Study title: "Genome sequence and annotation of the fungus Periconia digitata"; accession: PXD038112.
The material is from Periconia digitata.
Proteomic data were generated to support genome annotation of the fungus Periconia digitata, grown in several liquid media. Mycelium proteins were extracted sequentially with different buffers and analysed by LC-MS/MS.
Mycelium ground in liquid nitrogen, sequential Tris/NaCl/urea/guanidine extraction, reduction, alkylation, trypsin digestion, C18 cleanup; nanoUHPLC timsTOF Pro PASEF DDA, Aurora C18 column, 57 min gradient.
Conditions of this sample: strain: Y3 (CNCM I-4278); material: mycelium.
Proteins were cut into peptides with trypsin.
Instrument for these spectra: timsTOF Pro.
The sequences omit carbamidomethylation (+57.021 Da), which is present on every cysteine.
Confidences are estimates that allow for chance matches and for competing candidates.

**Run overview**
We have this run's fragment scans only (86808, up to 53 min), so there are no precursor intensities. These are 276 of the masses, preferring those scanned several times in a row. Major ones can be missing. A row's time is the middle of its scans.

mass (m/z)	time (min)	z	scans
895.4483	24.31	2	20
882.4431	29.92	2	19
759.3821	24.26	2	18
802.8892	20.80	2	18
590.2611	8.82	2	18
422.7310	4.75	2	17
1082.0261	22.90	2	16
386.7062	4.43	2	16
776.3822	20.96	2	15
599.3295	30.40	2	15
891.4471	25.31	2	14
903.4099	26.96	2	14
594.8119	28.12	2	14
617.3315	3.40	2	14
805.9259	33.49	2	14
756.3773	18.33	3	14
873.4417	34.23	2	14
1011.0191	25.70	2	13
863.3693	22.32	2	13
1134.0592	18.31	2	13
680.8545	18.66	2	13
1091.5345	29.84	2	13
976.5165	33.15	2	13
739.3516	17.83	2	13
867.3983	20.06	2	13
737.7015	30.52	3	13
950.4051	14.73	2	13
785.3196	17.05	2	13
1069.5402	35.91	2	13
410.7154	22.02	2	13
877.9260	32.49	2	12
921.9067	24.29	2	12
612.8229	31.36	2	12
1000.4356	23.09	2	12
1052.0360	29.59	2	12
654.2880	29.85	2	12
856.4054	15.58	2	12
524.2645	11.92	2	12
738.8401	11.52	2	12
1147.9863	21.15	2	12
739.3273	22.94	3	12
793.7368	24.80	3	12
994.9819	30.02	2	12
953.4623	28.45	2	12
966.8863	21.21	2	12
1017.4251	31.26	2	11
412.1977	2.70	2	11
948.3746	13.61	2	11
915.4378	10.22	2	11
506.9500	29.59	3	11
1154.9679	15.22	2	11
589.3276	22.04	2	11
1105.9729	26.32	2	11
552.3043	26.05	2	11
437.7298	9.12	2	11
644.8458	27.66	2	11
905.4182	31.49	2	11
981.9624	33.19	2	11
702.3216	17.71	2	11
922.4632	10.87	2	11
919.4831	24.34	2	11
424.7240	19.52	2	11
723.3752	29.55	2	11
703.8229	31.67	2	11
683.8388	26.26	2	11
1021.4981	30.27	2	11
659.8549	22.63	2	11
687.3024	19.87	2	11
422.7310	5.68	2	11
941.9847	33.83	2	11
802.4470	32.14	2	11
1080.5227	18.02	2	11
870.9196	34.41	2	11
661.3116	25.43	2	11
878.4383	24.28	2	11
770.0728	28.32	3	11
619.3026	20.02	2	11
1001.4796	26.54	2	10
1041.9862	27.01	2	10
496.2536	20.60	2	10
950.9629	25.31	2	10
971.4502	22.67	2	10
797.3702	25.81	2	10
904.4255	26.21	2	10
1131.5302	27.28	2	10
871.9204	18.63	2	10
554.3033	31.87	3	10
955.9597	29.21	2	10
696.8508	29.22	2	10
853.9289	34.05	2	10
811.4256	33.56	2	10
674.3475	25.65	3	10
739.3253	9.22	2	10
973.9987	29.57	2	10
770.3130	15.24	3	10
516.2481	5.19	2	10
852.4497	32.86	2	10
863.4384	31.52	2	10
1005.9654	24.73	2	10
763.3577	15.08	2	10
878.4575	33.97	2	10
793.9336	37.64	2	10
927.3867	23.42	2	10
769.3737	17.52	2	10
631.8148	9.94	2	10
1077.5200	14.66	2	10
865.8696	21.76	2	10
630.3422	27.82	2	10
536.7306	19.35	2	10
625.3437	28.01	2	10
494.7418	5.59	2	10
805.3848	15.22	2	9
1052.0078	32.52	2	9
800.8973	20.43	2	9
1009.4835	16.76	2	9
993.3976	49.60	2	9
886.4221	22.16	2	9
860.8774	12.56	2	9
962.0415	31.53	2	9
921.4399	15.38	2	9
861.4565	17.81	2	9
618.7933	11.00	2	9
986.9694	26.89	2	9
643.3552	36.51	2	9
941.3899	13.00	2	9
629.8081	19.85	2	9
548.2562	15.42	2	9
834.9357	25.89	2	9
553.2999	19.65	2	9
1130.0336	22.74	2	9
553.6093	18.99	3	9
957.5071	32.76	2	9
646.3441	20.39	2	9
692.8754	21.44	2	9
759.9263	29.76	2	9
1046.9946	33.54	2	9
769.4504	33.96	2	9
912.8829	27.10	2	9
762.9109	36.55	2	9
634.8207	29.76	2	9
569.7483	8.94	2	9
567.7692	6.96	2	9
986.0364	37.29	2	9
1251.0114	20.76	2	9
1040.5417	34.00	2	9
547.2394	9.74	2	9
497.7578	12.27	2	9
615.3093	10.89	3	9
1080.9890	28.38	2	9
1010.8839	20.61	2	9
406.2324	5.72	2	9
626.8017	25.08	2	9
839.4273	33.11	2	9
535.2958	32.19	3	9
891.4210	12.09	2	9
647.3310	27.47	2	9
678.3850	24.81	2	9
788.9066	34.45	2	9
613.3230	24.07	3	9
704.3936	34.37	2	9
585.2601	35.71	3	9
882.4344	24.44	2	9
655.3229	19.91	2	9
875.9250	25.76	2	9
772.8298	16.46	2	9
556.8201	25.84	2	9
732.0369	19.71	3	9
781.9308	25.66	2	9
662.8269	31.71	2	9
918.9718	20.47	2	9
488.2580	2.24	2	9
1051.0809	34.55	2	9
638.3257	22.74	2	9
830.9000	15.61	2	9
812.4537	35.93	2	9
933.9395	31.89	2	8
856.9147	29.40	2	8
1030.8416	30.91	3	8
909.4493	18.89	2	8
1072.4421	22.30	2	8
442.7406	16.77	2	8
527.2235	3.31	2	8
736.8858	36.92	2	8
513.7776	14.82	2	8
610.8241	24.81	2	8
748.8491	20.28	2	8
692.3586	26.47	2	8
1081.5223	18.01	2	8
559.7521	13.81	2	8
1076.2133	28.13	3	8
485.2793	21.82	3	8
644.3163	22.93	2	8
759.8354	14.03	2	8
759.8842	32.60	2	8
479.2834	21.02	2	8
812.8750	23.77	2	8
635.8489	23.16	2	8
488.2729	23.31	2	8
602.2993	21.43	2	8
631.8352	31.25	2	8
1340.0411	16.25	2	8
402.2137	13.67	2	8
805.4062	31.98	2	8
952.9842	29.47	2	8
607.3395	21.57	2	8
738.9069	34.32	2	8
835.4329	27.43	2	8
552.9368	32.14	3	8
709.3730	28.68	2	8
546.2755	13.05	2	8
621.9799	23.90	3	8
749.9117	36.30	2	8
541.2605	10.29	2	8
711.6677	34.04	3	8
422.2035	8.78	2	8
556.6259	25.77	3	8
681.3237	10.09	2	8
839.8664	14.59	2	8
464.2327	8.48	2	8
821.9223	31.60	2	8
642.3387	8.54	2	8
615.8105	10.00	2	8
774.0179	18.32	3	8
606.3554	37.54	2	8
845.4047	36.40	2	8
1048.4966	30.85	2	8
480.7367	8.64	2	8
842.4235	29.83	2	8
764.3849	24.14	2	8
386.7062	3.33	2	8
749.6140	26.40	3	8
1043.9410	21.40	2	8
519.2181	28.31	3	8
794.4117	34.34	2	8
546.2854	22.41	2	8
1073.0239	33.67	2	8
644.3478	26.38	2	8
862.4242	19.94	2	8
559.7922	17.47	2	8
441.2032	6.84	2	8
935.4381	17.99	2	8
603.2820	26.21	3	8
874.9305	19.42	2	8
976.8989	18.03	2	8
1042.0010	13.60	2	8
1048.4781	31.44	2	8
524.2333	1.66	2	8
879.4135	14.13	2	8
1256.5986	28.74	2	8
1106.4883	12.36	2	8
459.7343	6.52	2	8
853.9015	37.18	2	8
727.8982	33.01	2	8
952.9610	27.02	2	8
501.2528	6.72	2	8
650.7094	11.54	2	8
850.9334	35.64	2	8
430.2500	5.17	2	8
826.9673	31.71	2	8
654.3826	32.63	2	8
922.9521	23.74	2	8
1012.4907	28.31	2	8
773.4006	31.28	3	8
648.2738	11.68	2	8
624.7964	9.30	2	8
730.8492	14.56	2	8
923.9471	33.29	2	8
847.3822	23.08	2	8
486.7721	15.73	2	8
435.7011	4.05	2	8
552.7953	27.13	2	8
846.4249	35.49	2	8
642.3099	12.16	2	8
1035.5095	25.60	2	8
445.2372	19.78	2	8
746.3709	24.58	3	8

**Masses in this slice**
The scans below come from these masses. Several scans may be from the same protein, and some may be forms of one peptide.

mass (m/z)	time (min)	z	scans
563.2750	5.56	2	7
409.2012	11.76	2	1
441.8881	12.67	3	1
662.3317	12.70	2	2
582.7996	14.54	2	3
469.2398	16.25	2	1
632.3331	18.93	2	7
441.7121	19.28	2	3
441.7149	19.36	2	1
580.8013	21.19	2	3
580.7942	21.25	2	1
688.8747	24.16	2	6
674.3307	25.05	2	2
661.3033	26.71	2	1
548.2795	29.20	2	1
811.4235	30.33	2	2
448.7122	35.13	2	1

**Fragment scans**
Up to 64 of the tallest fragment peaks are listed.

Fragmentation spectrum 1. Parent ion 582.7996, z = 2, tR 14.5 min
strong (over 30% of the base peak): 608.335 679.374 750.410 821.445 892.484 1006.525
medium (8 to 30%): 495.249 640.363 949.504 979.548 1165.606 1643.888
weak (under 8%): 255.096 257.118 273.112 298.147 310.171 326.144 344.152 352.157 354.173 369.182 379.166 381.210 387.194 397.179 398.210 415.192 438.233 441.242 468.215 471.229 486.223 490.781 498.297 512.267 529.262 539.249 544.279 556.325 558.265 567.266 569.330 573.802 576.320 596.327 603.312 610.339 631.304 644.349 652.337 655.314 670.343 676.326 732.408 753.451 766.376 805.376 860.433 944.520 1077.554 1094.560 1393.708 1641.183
Plausible peptides:
1. SAGGAAAAIGGAYK	99%
Peaks accounted for: 273.112 b4; 310.171 y2; 326.144 b5-H2O; 344.152 b5; 381.210 y3; 387.194 a6; 397.179 b6-H2O; 415.192 b6; 438.233 y4; 468.215 b7-H2O; 486.223 b7; 495.249 y5; 539.249 b8-H2O; 573.802 p-H2O 2+; 608.335 y6; 652.337 b9-H2O; 670.343 b9; 679.374 y7; 750.410 y8; 766.376 b11-H2O; 821.445 y9; 892.484 y10; 949.504 y11; 1006.525 y12; 1077.554 y13

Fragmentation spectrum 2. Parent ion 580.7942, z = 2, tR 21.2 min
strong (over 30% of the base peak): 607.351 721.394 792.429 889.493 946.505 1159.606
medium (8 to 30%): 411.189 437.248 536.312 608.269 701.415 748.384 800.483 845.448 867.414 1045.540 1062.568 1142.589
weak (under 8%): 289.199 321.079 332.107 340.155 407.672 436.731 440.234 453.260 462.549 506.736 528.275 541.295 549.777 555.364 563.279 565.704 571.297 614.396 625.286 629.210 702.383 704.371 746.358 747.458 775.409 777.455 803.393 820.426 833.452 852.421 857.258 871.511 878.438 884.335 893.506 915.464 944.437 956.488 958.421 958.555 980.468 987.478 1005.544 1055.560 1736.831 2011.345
Plausible peptides:
1. DVGPANAVYVR	90%
Peaks accounted for: 436.731 y8-NH3 2+; 437.248 y3; 536.312 y4; 607.351 y5; 608.269 b7-NH3; 625.286 b7; 704.371 y6-NH3; 721.394 y6; 775.409 y7-NH3; 792.429 y7; 889.493 y8; 946.505 y9

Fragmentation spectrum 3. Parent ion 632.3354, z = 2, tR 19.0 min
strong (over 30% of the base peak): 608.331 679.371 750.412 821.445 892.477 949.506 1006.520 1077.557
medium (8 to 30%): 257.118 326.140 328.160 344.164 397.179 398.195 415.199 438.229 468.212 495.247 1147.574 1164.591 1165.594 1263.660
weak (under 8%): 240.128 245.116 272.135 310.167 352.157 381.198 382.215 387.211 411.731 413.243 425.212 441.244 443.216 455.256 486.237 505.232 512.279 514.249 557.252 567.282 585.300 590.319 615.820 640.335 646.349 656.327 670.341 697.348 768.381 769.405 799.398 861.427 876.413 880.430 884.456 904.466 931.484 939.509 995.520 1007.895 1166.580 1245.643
Against scan 1, this peptide measures about 99.07 Da heavier. Shared peaks include that scan's y6, y7, y8, y9, y10, y11, y12 and y13. Shifted by that mass: scan 1's b5 to 443.216 (b6 here), b7 to 585.300 (b8 here), b9 to 769.405 (b10 here).
Plausible peptides:
1. VSAGGAAAAIGGAYK	99%
Peaks accounted for: 240.128 b3-H2O; 310.167 y2; 425.212 b6-H2O; 438.229 y4; 443.216 b6; 495.247 y5; 514.249 b7; 567.282 b8-H2O; 585.300 b8; 608.331 y6; 656.327 b9; 679.371 y7; 750.412 y8; 769.405 b10; 821.445 y9; 892.477 y10; 949.506 y11; 1006.520 y12; 1077.557 y13; 1147.574 y14-NH3; 1164.591 y14; 1165.594 y14 13C; 1263.660 p

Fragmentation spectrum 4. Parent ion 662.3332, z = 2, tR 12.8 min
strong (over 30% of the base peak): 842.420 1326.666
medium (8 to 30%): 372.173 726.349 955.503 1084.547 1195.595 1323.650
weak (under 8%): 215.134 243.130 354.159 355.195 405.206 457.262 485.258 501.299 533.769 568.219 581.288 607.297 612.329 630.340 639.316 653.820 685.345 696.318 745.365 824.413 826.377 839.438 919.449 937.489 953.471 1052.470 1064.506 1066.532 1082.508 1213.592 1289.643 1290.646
Plausible peptides:
1. GALENISPHTER	99%
Peaks accounted for: 405.206 y3; 581.288 b6-NH3; 639.316 y5; 653.820 p-NH3 2+; 685.345 b7; 726.349 y6; 839.438 y7; 919.449 b9; 953.471 y8; 1064.506 y9-H2O; 1082.508 y9; 1195.595 y10; 1323.650 p

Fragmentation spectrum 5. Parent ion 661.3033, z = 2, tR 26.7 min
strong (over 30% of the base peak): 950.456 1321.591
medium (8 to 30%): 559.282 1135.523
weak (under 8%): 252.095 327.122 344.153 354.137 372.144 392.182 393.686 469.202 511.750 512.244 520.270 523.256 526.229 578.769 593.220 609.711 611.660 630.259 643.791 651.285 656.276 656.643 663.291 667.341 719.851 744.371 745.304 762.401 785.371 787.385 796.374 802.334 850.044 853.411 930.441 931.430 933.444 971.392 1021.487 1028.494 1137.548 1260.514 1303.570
Plausible peptides: no reliable match

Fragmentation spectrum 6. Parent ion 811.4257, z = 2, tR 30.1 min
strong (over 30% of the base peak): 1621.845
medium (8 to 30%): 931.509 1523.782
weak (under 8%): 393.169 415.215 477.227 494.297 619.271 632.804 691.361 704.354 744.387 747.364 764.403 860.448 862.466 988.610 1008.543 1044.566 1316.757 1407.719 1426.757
Plausible peptides:
1. TLAEYLAIKPEMDK	99%
Peaks accounted for: 415.215 b4; 477.227 internal LAEY; 619.271 y5; 691.361 b6; 704.354 y12 2+; 744.387 b7-H2O; 747.364 y6; 860.448 y7; 1044.566 y9; 1407.719 y12; 1621.845 p

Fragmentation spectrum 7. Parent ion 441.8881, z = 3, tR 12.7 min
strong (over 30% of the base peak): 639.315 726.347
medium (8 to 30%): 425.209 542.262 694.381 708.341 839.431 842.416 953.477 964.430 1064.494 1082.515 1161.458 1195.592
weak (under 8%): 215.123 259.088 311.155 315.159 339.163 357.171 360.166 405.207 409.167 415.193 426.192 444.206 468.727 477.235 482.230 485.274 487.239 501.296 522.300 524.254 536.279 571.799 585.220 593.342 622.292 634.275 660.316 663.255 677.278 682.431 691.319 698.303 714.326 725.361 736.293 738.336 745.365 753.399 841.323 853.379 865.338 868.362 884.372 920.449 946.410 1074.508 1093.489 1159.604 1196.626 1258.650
The same neutral mass as scan 4, at another charge and at about the same time. Shared peaks include scan 4's y3, y5, y6, y7, y8, y9 and y10.
Plausible peptides:
1. GALENISPHTER	99%
Peaks accounted for: 311.155 y5-H2O 2+; 339.163 internal LEN-H2O; 357.171 internal LEN; 405.207 y3; 444.206 internal ENIS; 468.727 y8-NH3 2+; 477.235 y8 2+; 524.254 y4-H2O; 542.262 y4; 622.292 y5-NH3; 639.315 y5; 708.341 y6-H2O; 726.347 y6; 839.431 y7; 953.477 y8; 1064.494 y9-H2O; 1082.515 y9; 1195.592 y10

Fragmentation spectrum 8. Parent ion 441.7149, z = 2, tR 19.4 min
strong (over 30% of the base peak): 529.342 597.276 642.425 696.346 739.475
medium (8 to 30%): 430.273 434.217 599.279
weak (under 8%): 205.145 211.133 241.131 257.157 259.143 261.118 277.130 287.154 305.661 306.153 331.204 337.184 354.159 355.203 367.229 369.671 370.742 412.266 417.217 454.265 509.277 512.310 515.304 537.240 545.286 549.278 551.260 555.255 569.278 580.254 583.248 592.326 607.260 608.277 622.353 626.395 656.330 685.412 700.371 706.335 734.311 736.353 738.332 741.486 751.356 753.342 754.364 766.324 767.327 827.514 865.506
Plausible peptides:
1. WVYGAMR	85%
2. none of these	15%
Peaks accounted for: 434.217 y4; 580.254 y5-NH3; 597.276 y5; 696.346 y6

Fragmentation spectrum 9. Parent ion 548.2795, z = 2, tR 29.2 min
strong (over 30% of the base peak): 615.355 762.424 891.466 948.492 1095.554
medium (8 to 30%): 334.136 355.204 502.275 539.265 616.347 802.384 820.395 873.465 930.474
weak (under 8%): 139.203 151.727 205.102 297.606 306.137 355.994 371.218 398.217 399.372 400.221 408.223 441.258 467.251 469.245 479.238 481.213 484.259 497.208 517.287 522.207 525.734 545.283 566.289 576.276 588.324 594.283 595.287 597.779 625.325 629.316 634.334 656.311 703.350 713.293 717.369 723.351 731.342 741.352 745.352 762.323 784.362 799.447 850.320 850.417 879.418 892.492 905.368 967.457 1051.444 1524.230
Plausible peptides:
1. FGEFLFHAK	99%
Peaks accounted for: 306.137 a3; 334.136 b3; 355.204 y3; 398.217 internal LFH; 408.223 internal FLF; 481.213 b4; 484.259 y4-H2O; 502.275 y4; 539.265 p-H2O 2+; 545.283 internal FLFH; 566.289 a5; 576.276 b5-H2O; 594.283 b5; 615.355 y5; 723.351 b6-H2O; 741.352 b6; 762.424 y6; 873.465 y7-H2O; 891.466 y7; 930.474 y8-H2O; 948.492 y8; 1095.554 p

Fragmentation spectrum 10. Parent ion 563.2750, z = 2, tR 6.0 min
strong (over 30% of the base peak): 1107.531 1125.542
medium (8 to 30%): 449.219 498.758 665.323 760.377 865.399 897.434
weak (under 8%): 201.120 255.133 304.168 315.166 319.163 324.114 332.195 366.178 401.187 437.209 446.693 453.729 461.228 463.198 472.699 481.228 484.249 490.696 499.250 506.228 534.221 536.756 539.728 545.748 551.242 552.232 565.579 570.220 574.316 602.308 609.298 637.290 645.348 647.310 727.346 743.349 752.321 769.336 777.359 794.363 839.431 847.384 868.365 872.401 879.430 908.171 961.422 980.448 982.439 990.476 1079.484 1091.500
Plausible peptides:
1. EVHDALEANK	99%
Peaks accounted for: 201.120 a2; 315.166 y3-NH3; 332.195 y3; 366.178 b3; 437.209 internal HDAL; 449.219 y8 2+; 461.228 y4; 463.198 b4-H2O; 481.228 b9-H2O 2+; 498.758 y9 2+; 534.221 b5-H2O; 552.232 b5; 574.316 y5; 645.348 y6; 647.310 b6-H2O; 665.323 b6; 743.349 y7-NH3; 760.377 y7; 794.363 b7; 847.384 b8-H2O; 865.399 b8; 879.430 y8-H2O; 897.434 y8; 961.422 b9-H2O; 1125.542 p

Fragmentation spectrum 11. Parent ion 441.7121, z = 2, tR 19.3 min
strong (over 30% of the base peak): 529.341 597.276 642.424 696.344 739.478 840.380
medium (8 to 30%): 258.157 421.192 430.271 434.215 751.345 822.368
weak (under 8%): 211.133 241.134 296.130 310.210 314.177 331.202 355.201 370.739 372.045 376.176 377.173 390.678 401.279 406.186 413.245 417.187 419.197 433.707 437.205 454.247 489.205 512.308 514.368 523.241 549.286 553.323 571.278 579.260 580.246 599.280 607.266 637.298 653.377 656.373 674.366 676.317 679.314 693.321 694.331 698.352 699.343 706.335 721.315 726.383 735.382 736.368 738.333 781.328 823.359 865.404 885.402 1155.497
Same precursor as scan 8 and at about the same time. Shared peaks include that scan's y4, y5 and y6.
Plausible peptides:
1. WVYGAMR	85%
2. none of these	15%
Peaks accounted for: 258.157 a2; 417.187 y4-NH3; 434.215 y4; 580.246 y5-NH3; 597.276 y5; 679.314 y6-NH3; 696.344 y6

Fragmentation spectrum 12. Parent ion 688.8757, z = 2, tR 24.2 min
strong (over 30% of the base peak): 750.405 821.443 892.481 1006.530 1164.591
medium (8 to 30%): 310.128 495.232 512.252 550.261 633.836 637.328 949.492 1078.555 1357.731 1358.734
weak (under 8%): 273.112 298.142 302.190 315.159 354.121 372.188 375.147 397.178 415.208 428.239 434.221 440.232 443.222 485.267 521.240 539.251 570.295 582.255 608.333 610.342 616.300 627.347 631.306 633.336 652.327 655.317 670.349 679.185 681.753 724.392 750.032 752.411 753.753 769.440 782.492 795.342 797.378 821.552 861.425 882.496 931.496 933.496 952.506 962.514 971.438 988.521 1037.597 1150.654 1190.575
Against scan 3, the neutral mass is about 113.08 Da heavier. Recurring here: that scan's y6, y8, y9, y10, y11, y12 and y14. Moved by the same mass: scan 3's b10 to 882.496 (b11 here).
Plausible peptides:
1. LVSAGGAAAAIGGAYK	99%
Peaks accounted for: 485.267 b6; 608.333 y6; 627.347 b8; 750.405 y8; 821.443 y9; 882.496 b11; 892.481 y10; 949.492 y11; 1006.530 y12; 1164.591 y14

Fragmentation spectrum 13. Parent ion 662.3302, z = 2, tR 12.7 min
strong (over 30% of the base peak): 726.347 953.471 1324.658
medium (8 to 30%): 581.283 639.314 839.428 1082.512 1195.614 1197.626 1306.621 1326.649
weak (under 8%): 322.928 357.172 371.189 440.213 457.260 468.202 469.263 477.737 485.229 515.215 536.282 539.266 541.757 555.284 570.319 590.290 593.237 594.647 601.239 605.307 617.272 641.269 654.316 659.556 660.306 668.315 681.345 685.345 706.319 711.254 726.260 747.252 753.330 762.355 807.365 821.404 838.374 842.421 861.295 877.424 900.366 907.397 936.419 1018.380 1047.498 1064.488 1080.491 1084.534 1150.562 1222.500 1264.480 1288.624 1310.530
Same neutral mass as scan 7, at another charge and at about the same time. Shared peaks include scan 7's y5, y6, y7, y8 and y9.
Plausible peptides:
1. GALENISPHTER	99%
Peaks accounted for: 357.172 internal LEN; 371.189 b4; 468.202 b5-NH3; 485.229 b5; 541.757 y9 2+; 581.283 b6-NH3; 639.314 y5; 668.315 b7-NH3; 685.345 b7; 726.347 y6; 839.428 y7; 953.471 y8; 1082.512 y9

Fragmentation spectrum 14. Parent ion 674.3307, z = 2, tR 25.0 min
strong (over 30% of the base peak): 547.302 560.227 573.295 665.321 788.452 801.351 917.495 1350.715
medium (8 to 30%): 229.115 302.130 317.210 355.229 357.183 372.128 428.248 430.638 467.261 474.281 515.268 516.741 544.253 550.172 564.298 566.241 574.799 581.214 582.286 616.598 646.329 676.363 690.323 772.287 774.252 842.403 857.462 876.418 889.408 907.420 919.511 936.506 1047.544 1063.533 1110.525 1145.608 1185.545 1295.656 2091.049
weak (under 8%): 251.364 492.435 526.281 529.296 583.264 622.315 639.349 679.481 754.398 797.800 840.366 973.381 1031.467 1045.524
Plausible peptides:
1. SDVEELQTELGK	99%
Peaks accounted for: 302.130 b3; 428.248 y4-H2O; 515.268 y9-NH3 2+; 529.296 y5-H2O; 547.302 y5; 560.227 b5; 564.298 y10-H2O 2+; 573.295 y10 2+; 622.315 y11-NH3 2+; 665.321 p-H2O 2+; 788.452 y7; 801.351 b7; 917.495 y8; 1031.467 b9; 1145.608 y10

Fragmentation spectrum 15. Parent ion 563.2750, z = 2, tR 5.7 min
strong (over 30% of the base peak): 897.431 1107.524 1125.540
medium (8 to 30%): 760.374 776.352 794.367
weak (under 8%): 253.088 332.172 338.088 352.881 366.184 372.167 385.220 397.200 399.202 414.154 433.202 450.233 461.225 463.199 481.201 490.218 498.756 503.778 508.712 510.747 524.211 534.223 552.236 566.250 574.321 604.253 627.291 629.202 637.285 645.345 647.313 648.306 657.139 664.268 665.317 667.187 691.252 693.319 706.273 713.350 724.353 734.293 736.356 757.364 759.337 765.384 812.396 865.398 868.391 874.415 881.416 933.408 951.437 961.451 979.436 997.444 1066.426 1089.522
Same precursor as scan 10 and at about the same time. The peaks in common include scan 10's b7, b8, y4, y5, y6, y7, y8 and y9 2+.
Plausible peptides:
1. EVHDALEANK	99%
Peaks accounted for: 433.202 b8 2+; 461.225 y4; 463.199 b4-H2O; 481.201 b4; 490.218 b9 2+; 498.756 y9 2+; 534.223 b5-H2O; 552.236 b5; 574.321 y5; 645.345 y6; 647.313 b6-H2O; 665.317 b6; 760.374 y7; 776.352 b7-H2O; 794.367 b7; 865.398 b8; 897.431 y8; 979.436 b9; 1125.540 p

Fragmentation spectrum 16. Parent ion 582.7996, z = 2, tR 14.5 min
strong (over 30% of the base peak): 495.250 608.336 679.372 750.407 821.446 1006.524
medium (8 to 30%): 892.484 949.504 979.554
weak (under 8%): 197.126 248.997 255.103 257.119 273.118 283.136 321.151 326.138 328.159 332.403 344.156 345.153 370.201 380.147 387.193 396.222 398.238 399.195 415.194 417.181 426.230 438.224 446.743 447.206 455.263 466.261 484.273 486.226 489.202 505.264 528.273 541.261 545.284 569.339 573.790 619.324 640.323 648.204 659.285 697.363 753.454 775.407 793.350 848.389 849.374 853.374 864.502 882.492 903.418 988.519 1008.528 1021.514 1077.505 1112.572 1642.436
The same precursor as scan 1 and at about the same time. Recurring here: scan 1's y5, y6, y7, y8, y9, y10, y11 and y12.
Plausible peptides:
1. SAGGAAAAIGGAYK	99%
Peaks accounted for: 255.103 b4-H2O; 273.118 b4; 344.156 b5; 387.193 a6; 415.194 b6; 446.743 y10 2+; 486.226 b7; 495.250 y5; 573.790 p-H2O 2+; 608.336 y6; 679.372 y7; 750.407 y8; 821.446 y9; 892.484 y10; 949.504 y11; 1006.524 y12

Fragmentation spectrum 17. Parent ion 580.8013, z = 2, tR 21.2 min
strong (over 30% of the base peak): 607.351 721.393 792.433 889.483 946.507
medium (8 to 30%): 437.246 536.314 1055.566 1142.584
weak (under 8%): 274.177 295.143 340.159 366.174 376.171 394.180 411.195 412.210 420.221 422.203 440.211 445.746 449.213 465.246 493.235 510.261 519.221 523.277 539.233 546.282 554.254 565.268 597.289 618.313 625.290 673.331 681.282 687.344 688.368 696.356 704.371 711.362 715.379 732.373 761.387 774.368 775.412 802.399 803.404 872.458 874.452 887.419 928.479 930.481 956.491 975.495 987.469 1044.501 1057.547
The same precursor as scan 2 and at about the same time. Recurring here: that scan's b7, y3, y4, y5, y6, y7, y8 and y9.
Plausible peptides:
1. DVGPANAVYVR	99%
Peaks accounted for: 340.159 internal GPAN; 420.221 y3-NH3; 422.203 b5-H2O; 437.246 y3; 440.211 b5; 465.246 y9-NH3 2+; 536.314 y4; 554.254 b6; 607.351 y5; 625.290 b7; 704.371 y6-NH3; 721.393 y6; 775.412 y7-NH3; 792.433 y7; 872.458 y8-NH3; 887.419 b9; 889.483 y8; 946.507 y9

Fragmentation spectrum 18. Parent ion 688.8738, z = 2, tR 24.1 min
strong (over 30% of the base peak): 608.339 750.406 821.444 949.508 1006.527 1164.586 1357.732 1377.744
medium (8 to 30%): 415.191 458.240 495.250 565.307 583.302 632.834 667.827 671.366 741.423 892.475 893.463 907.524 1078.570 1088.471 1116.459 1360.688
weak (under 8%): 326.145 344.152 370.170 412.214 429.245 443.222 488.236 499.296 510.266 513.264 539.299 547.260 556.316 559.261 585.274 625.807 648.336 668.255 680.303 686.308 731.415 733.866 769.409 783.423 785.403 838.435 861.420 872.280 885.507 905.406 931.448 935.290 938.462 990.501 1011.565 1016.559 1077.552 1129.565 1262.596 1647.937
Same precursor as scan 12 and at about the same time. The peaks in common include that scan's y6, y8, y9, y10, y11, y12 and y14.
Plausible peptides:
1. LVSAGGAAAAIGGAYK	99%
Peaks accounted for: 495.250 y5; 556.316 b7; 608.339 y6; 750.406 y8; 769.409 b10; 821.444 y9; 892.475 y10; 949.508 y11; 1006.527 y12; 1077.552 y13; 1164.586 y14

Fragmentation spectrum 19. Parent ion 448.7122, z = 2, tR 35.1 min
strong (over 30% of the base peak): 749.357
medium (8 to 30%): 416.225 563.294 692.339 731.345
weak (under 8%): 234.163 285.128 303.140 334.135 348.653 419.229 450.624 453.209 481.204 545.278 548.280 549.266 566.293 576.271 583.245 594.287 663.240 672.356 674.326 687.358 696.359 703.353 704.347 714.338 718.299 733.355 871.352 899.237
Against scan 9, this peptide measures about 199.13 Da lighter. Recurring here: that scan's b3, b4 and b5. Shifted by that mass: that scan's y4 to 303.140 (y2 here), y5 to 416.225 (y3 here), y6 to 563.294 (y4 here), y7 to 692.339 (y5 here), y8 to 749.357 (y6 here).
Plausible peptides:
1. FGEFLFH	99%
Peaks accounted for: 303.140 y2; 334.135 b3; 416.225 y3; 453.209 a4; 481.204 b4; 563.294 y4; 566.293 a5; 576.271 b5-H2O; 594.287 b5; 674.326 y5-H2O; 692.339 y5; 731.345 y6-H2O; 749.357 y6

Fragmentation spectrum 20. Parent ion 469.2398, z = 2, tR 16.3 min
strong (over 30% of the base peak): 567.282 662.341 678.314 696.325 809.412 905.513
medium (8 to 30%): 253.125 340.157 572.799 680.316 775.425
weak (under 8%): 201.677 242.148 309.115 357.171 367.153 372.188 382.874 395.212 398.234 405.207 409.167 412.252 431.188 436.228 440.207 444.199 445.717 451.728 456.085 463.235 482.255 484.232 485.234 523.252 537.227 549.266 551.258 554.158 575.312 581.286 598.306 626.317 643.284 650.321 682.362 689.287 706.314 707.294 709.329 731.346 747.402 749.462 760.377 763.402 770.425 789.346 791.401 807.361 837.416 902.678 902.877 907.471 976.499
Against scan 13, this peptide measures about 386.18 Da lighter. Recurring here: scan 13's b5. Shifted by that mass: scan 13's y6 to 340.157 (y3 here), y8 to 567.282 (y5 here), y9 to 696.325 (y6 here).
Plausible peptides:
1. GALENISPH	99%
Peaks accounted for: 242.148 b3; 253.125 y2; 340.157 y3; 357.171 internal LEN; 405.207 y7 2+; 485.234 b5; 549.266 y5-H2O; 567.282 y5; 581.286 b6-NH3; 598.306 b6; 678.314 y6-H2O; 696.325 y6; 791.401 y7-H2O; 809.412 y7

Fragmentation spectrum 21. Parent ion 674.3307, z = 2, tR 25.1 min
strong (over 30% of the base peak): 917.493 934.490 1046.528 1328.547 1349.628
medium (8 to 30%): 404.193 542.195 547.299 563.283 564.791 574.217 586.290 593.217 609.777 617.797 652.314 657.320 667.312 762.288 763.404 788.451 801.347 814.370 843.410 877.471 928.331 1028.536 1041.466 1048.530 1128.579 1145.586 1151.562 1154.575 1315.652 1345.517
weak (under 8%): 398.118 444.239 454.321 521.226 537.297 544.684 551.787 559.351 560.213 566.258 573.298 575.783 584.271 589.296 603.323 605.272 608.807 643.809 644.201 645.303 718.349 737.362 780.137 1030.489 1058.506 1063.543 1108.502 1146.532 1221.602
The same precursor as scan 14 and at about the same time. Shared peaks include that scan's b5, b7, y5, y7, y8, y10 and y10 2+.
Plausible peptides:
1. SDVEELQTELGK	90%
Peaks accounted for: 542.195 b5-H2O; 547.299 y5; 560.213 b5; 564.791 y10-NH3 2+; 573.298 y10 2+; 788.451 y7; 801.347 b7; 917.493 y8; 1028.536 y9-H2O; 1046.528 y9; 1128.579 y10-NH3; 1145.586 y10

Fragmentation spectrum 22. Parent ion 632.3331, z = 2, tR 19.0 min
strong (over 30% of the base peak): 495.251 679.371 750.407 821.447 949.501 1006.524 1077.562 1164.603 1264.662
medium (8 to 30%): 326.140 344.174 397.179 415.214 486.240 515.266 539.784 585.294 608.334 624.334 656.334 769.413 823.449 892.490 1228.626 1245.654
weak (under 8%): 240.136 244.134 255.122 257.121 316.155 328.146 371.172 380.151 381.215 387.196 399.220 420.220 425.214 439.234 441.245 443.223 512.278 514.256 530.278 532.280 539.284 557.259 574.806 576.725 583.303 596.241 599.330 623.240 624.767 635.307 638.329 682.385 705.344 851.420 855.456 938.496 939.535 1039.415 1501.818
Same precursor as scan 3 and at about the same time. The peaks in common include that scan's y7, y8, y9, y10, y11, y12, y13 and y14.
Plausible peptides:
1. VSAGGAAAAIGGAYK	99%
Peaks accounted for: 240.136 b3-H2O; 257.121 internal AGGA; 381.215 y3; 420.220 y4-H2O; 425.214 b6-H2O; 443.223 b6; 495.251 y5; 514.256 b7; 539.284 y13 2+; 585.294 b8; 608.334 y6; 638.329 b9-H2O; 656.334 b9; 679.371 y7; 750.407 y8; 769.413 b10; 821.447 y9; 892.490 y10; 949.501 y11; 1006.524 y12; 1077.562 y13; 1164.603 y14

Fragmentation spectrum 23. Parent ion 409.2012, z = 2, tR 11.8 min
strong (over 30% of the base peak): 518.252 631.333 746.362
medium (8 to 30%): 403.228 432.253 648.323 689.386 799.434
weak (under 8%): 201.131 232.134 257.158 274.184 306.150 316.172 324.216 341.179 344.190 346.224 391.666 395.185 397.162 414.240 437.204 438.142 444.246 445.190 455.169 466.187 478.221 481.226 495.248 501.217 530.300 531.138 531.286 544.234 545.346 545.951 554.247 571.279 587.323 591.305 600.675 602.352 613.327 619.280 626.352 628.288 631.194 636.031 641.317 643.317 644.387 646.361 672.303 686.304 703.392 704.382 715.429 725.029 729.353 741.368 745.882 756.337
Plausible peptides:
1. ADLDEVR	99%
Peaks accounted for: 257.158 y2-NH3; 274.184 y2; 316.172 y5 2+; 397.162 b4-H2O; 403.228 y3; 501.217 y4-NH3; 518.252 y4; 613.327 y5-H2O; 631.333 y5; 746.362 y6

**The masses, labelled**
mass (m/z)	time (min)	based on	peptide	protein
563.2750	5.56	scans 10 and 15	EVHDALEANK	Uncharacterized protein (A0A9W4UJW8)
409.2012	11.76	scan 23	ADLDEVR	Uncharacterized protein (A0A9W4UJW8)
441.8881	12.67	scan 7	GALENISPHTER	Uncharacterized protein (A0A9W4UJW8)
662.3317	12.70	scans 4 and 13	GALENISPHTER	Uncharacterized protein (A0A9W4UJW8)
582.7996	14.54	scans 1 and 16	SAGGAAAAIGGAYK	Uncharacterized protein (A0A9W4UJW8)
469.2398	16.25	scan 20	GALENISPH	Uncharacterized protein (A0A9W4UJW8)
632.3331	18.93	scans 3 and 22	VSAGGAAAAIGGAYK	Uncharacterized protein (A0A9W4UJW8)
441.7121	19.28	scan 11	WVYGAMR	Uncharacterized protein (A0A9W4UJW8)
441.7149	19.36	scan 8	WVYGAMR	Uncharacterized protein (A0A9W4UJW8)
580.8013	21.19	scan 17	DVGPANAVYVR	Uncharacterized protein (A0A9W4UJW8)
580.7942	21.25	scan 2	DVGPANAVYVR	Uncharacterized protein (A0A9W4UJW8)
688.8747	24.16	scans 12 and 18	LVSAGGAAAAIGGAYK	Uncharacterized protein (A0A9W4UJW8)
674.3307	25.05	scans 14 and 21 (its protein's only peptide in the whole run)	SDVEELQTELGK	ARM repeat-containing protein (A0A9W4US80) (rests on one peptide)
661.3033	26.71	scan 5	unlabelled	-
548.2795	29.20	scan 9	FGEFLFHAK	Uncharacterized protein (A0A9W4UJW8)
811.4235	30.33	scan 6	TLAEYLAIKPEMDK	Sde2 N-terminal ubiquitin domain-containing protein (A0A9W4U1X3)
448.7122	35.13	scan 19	FGEFLFH	Uncharacterized protein (A0A9W4UJW8)

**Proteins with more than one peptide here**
- Scans 1, 2, 3, 4, 7, 8, 9, 10, 11, 12, 13, 15, 16, 17, 18, 19, 20, 22 and 23: 11 peptides of Uncharacterized protein (PDIGIT_LOCUS10659, A0A9W4UJW8). These scans cover residues 11-35, 39-49, 56-62, 69-78, 83-89 and 93-104 of its 447 residues.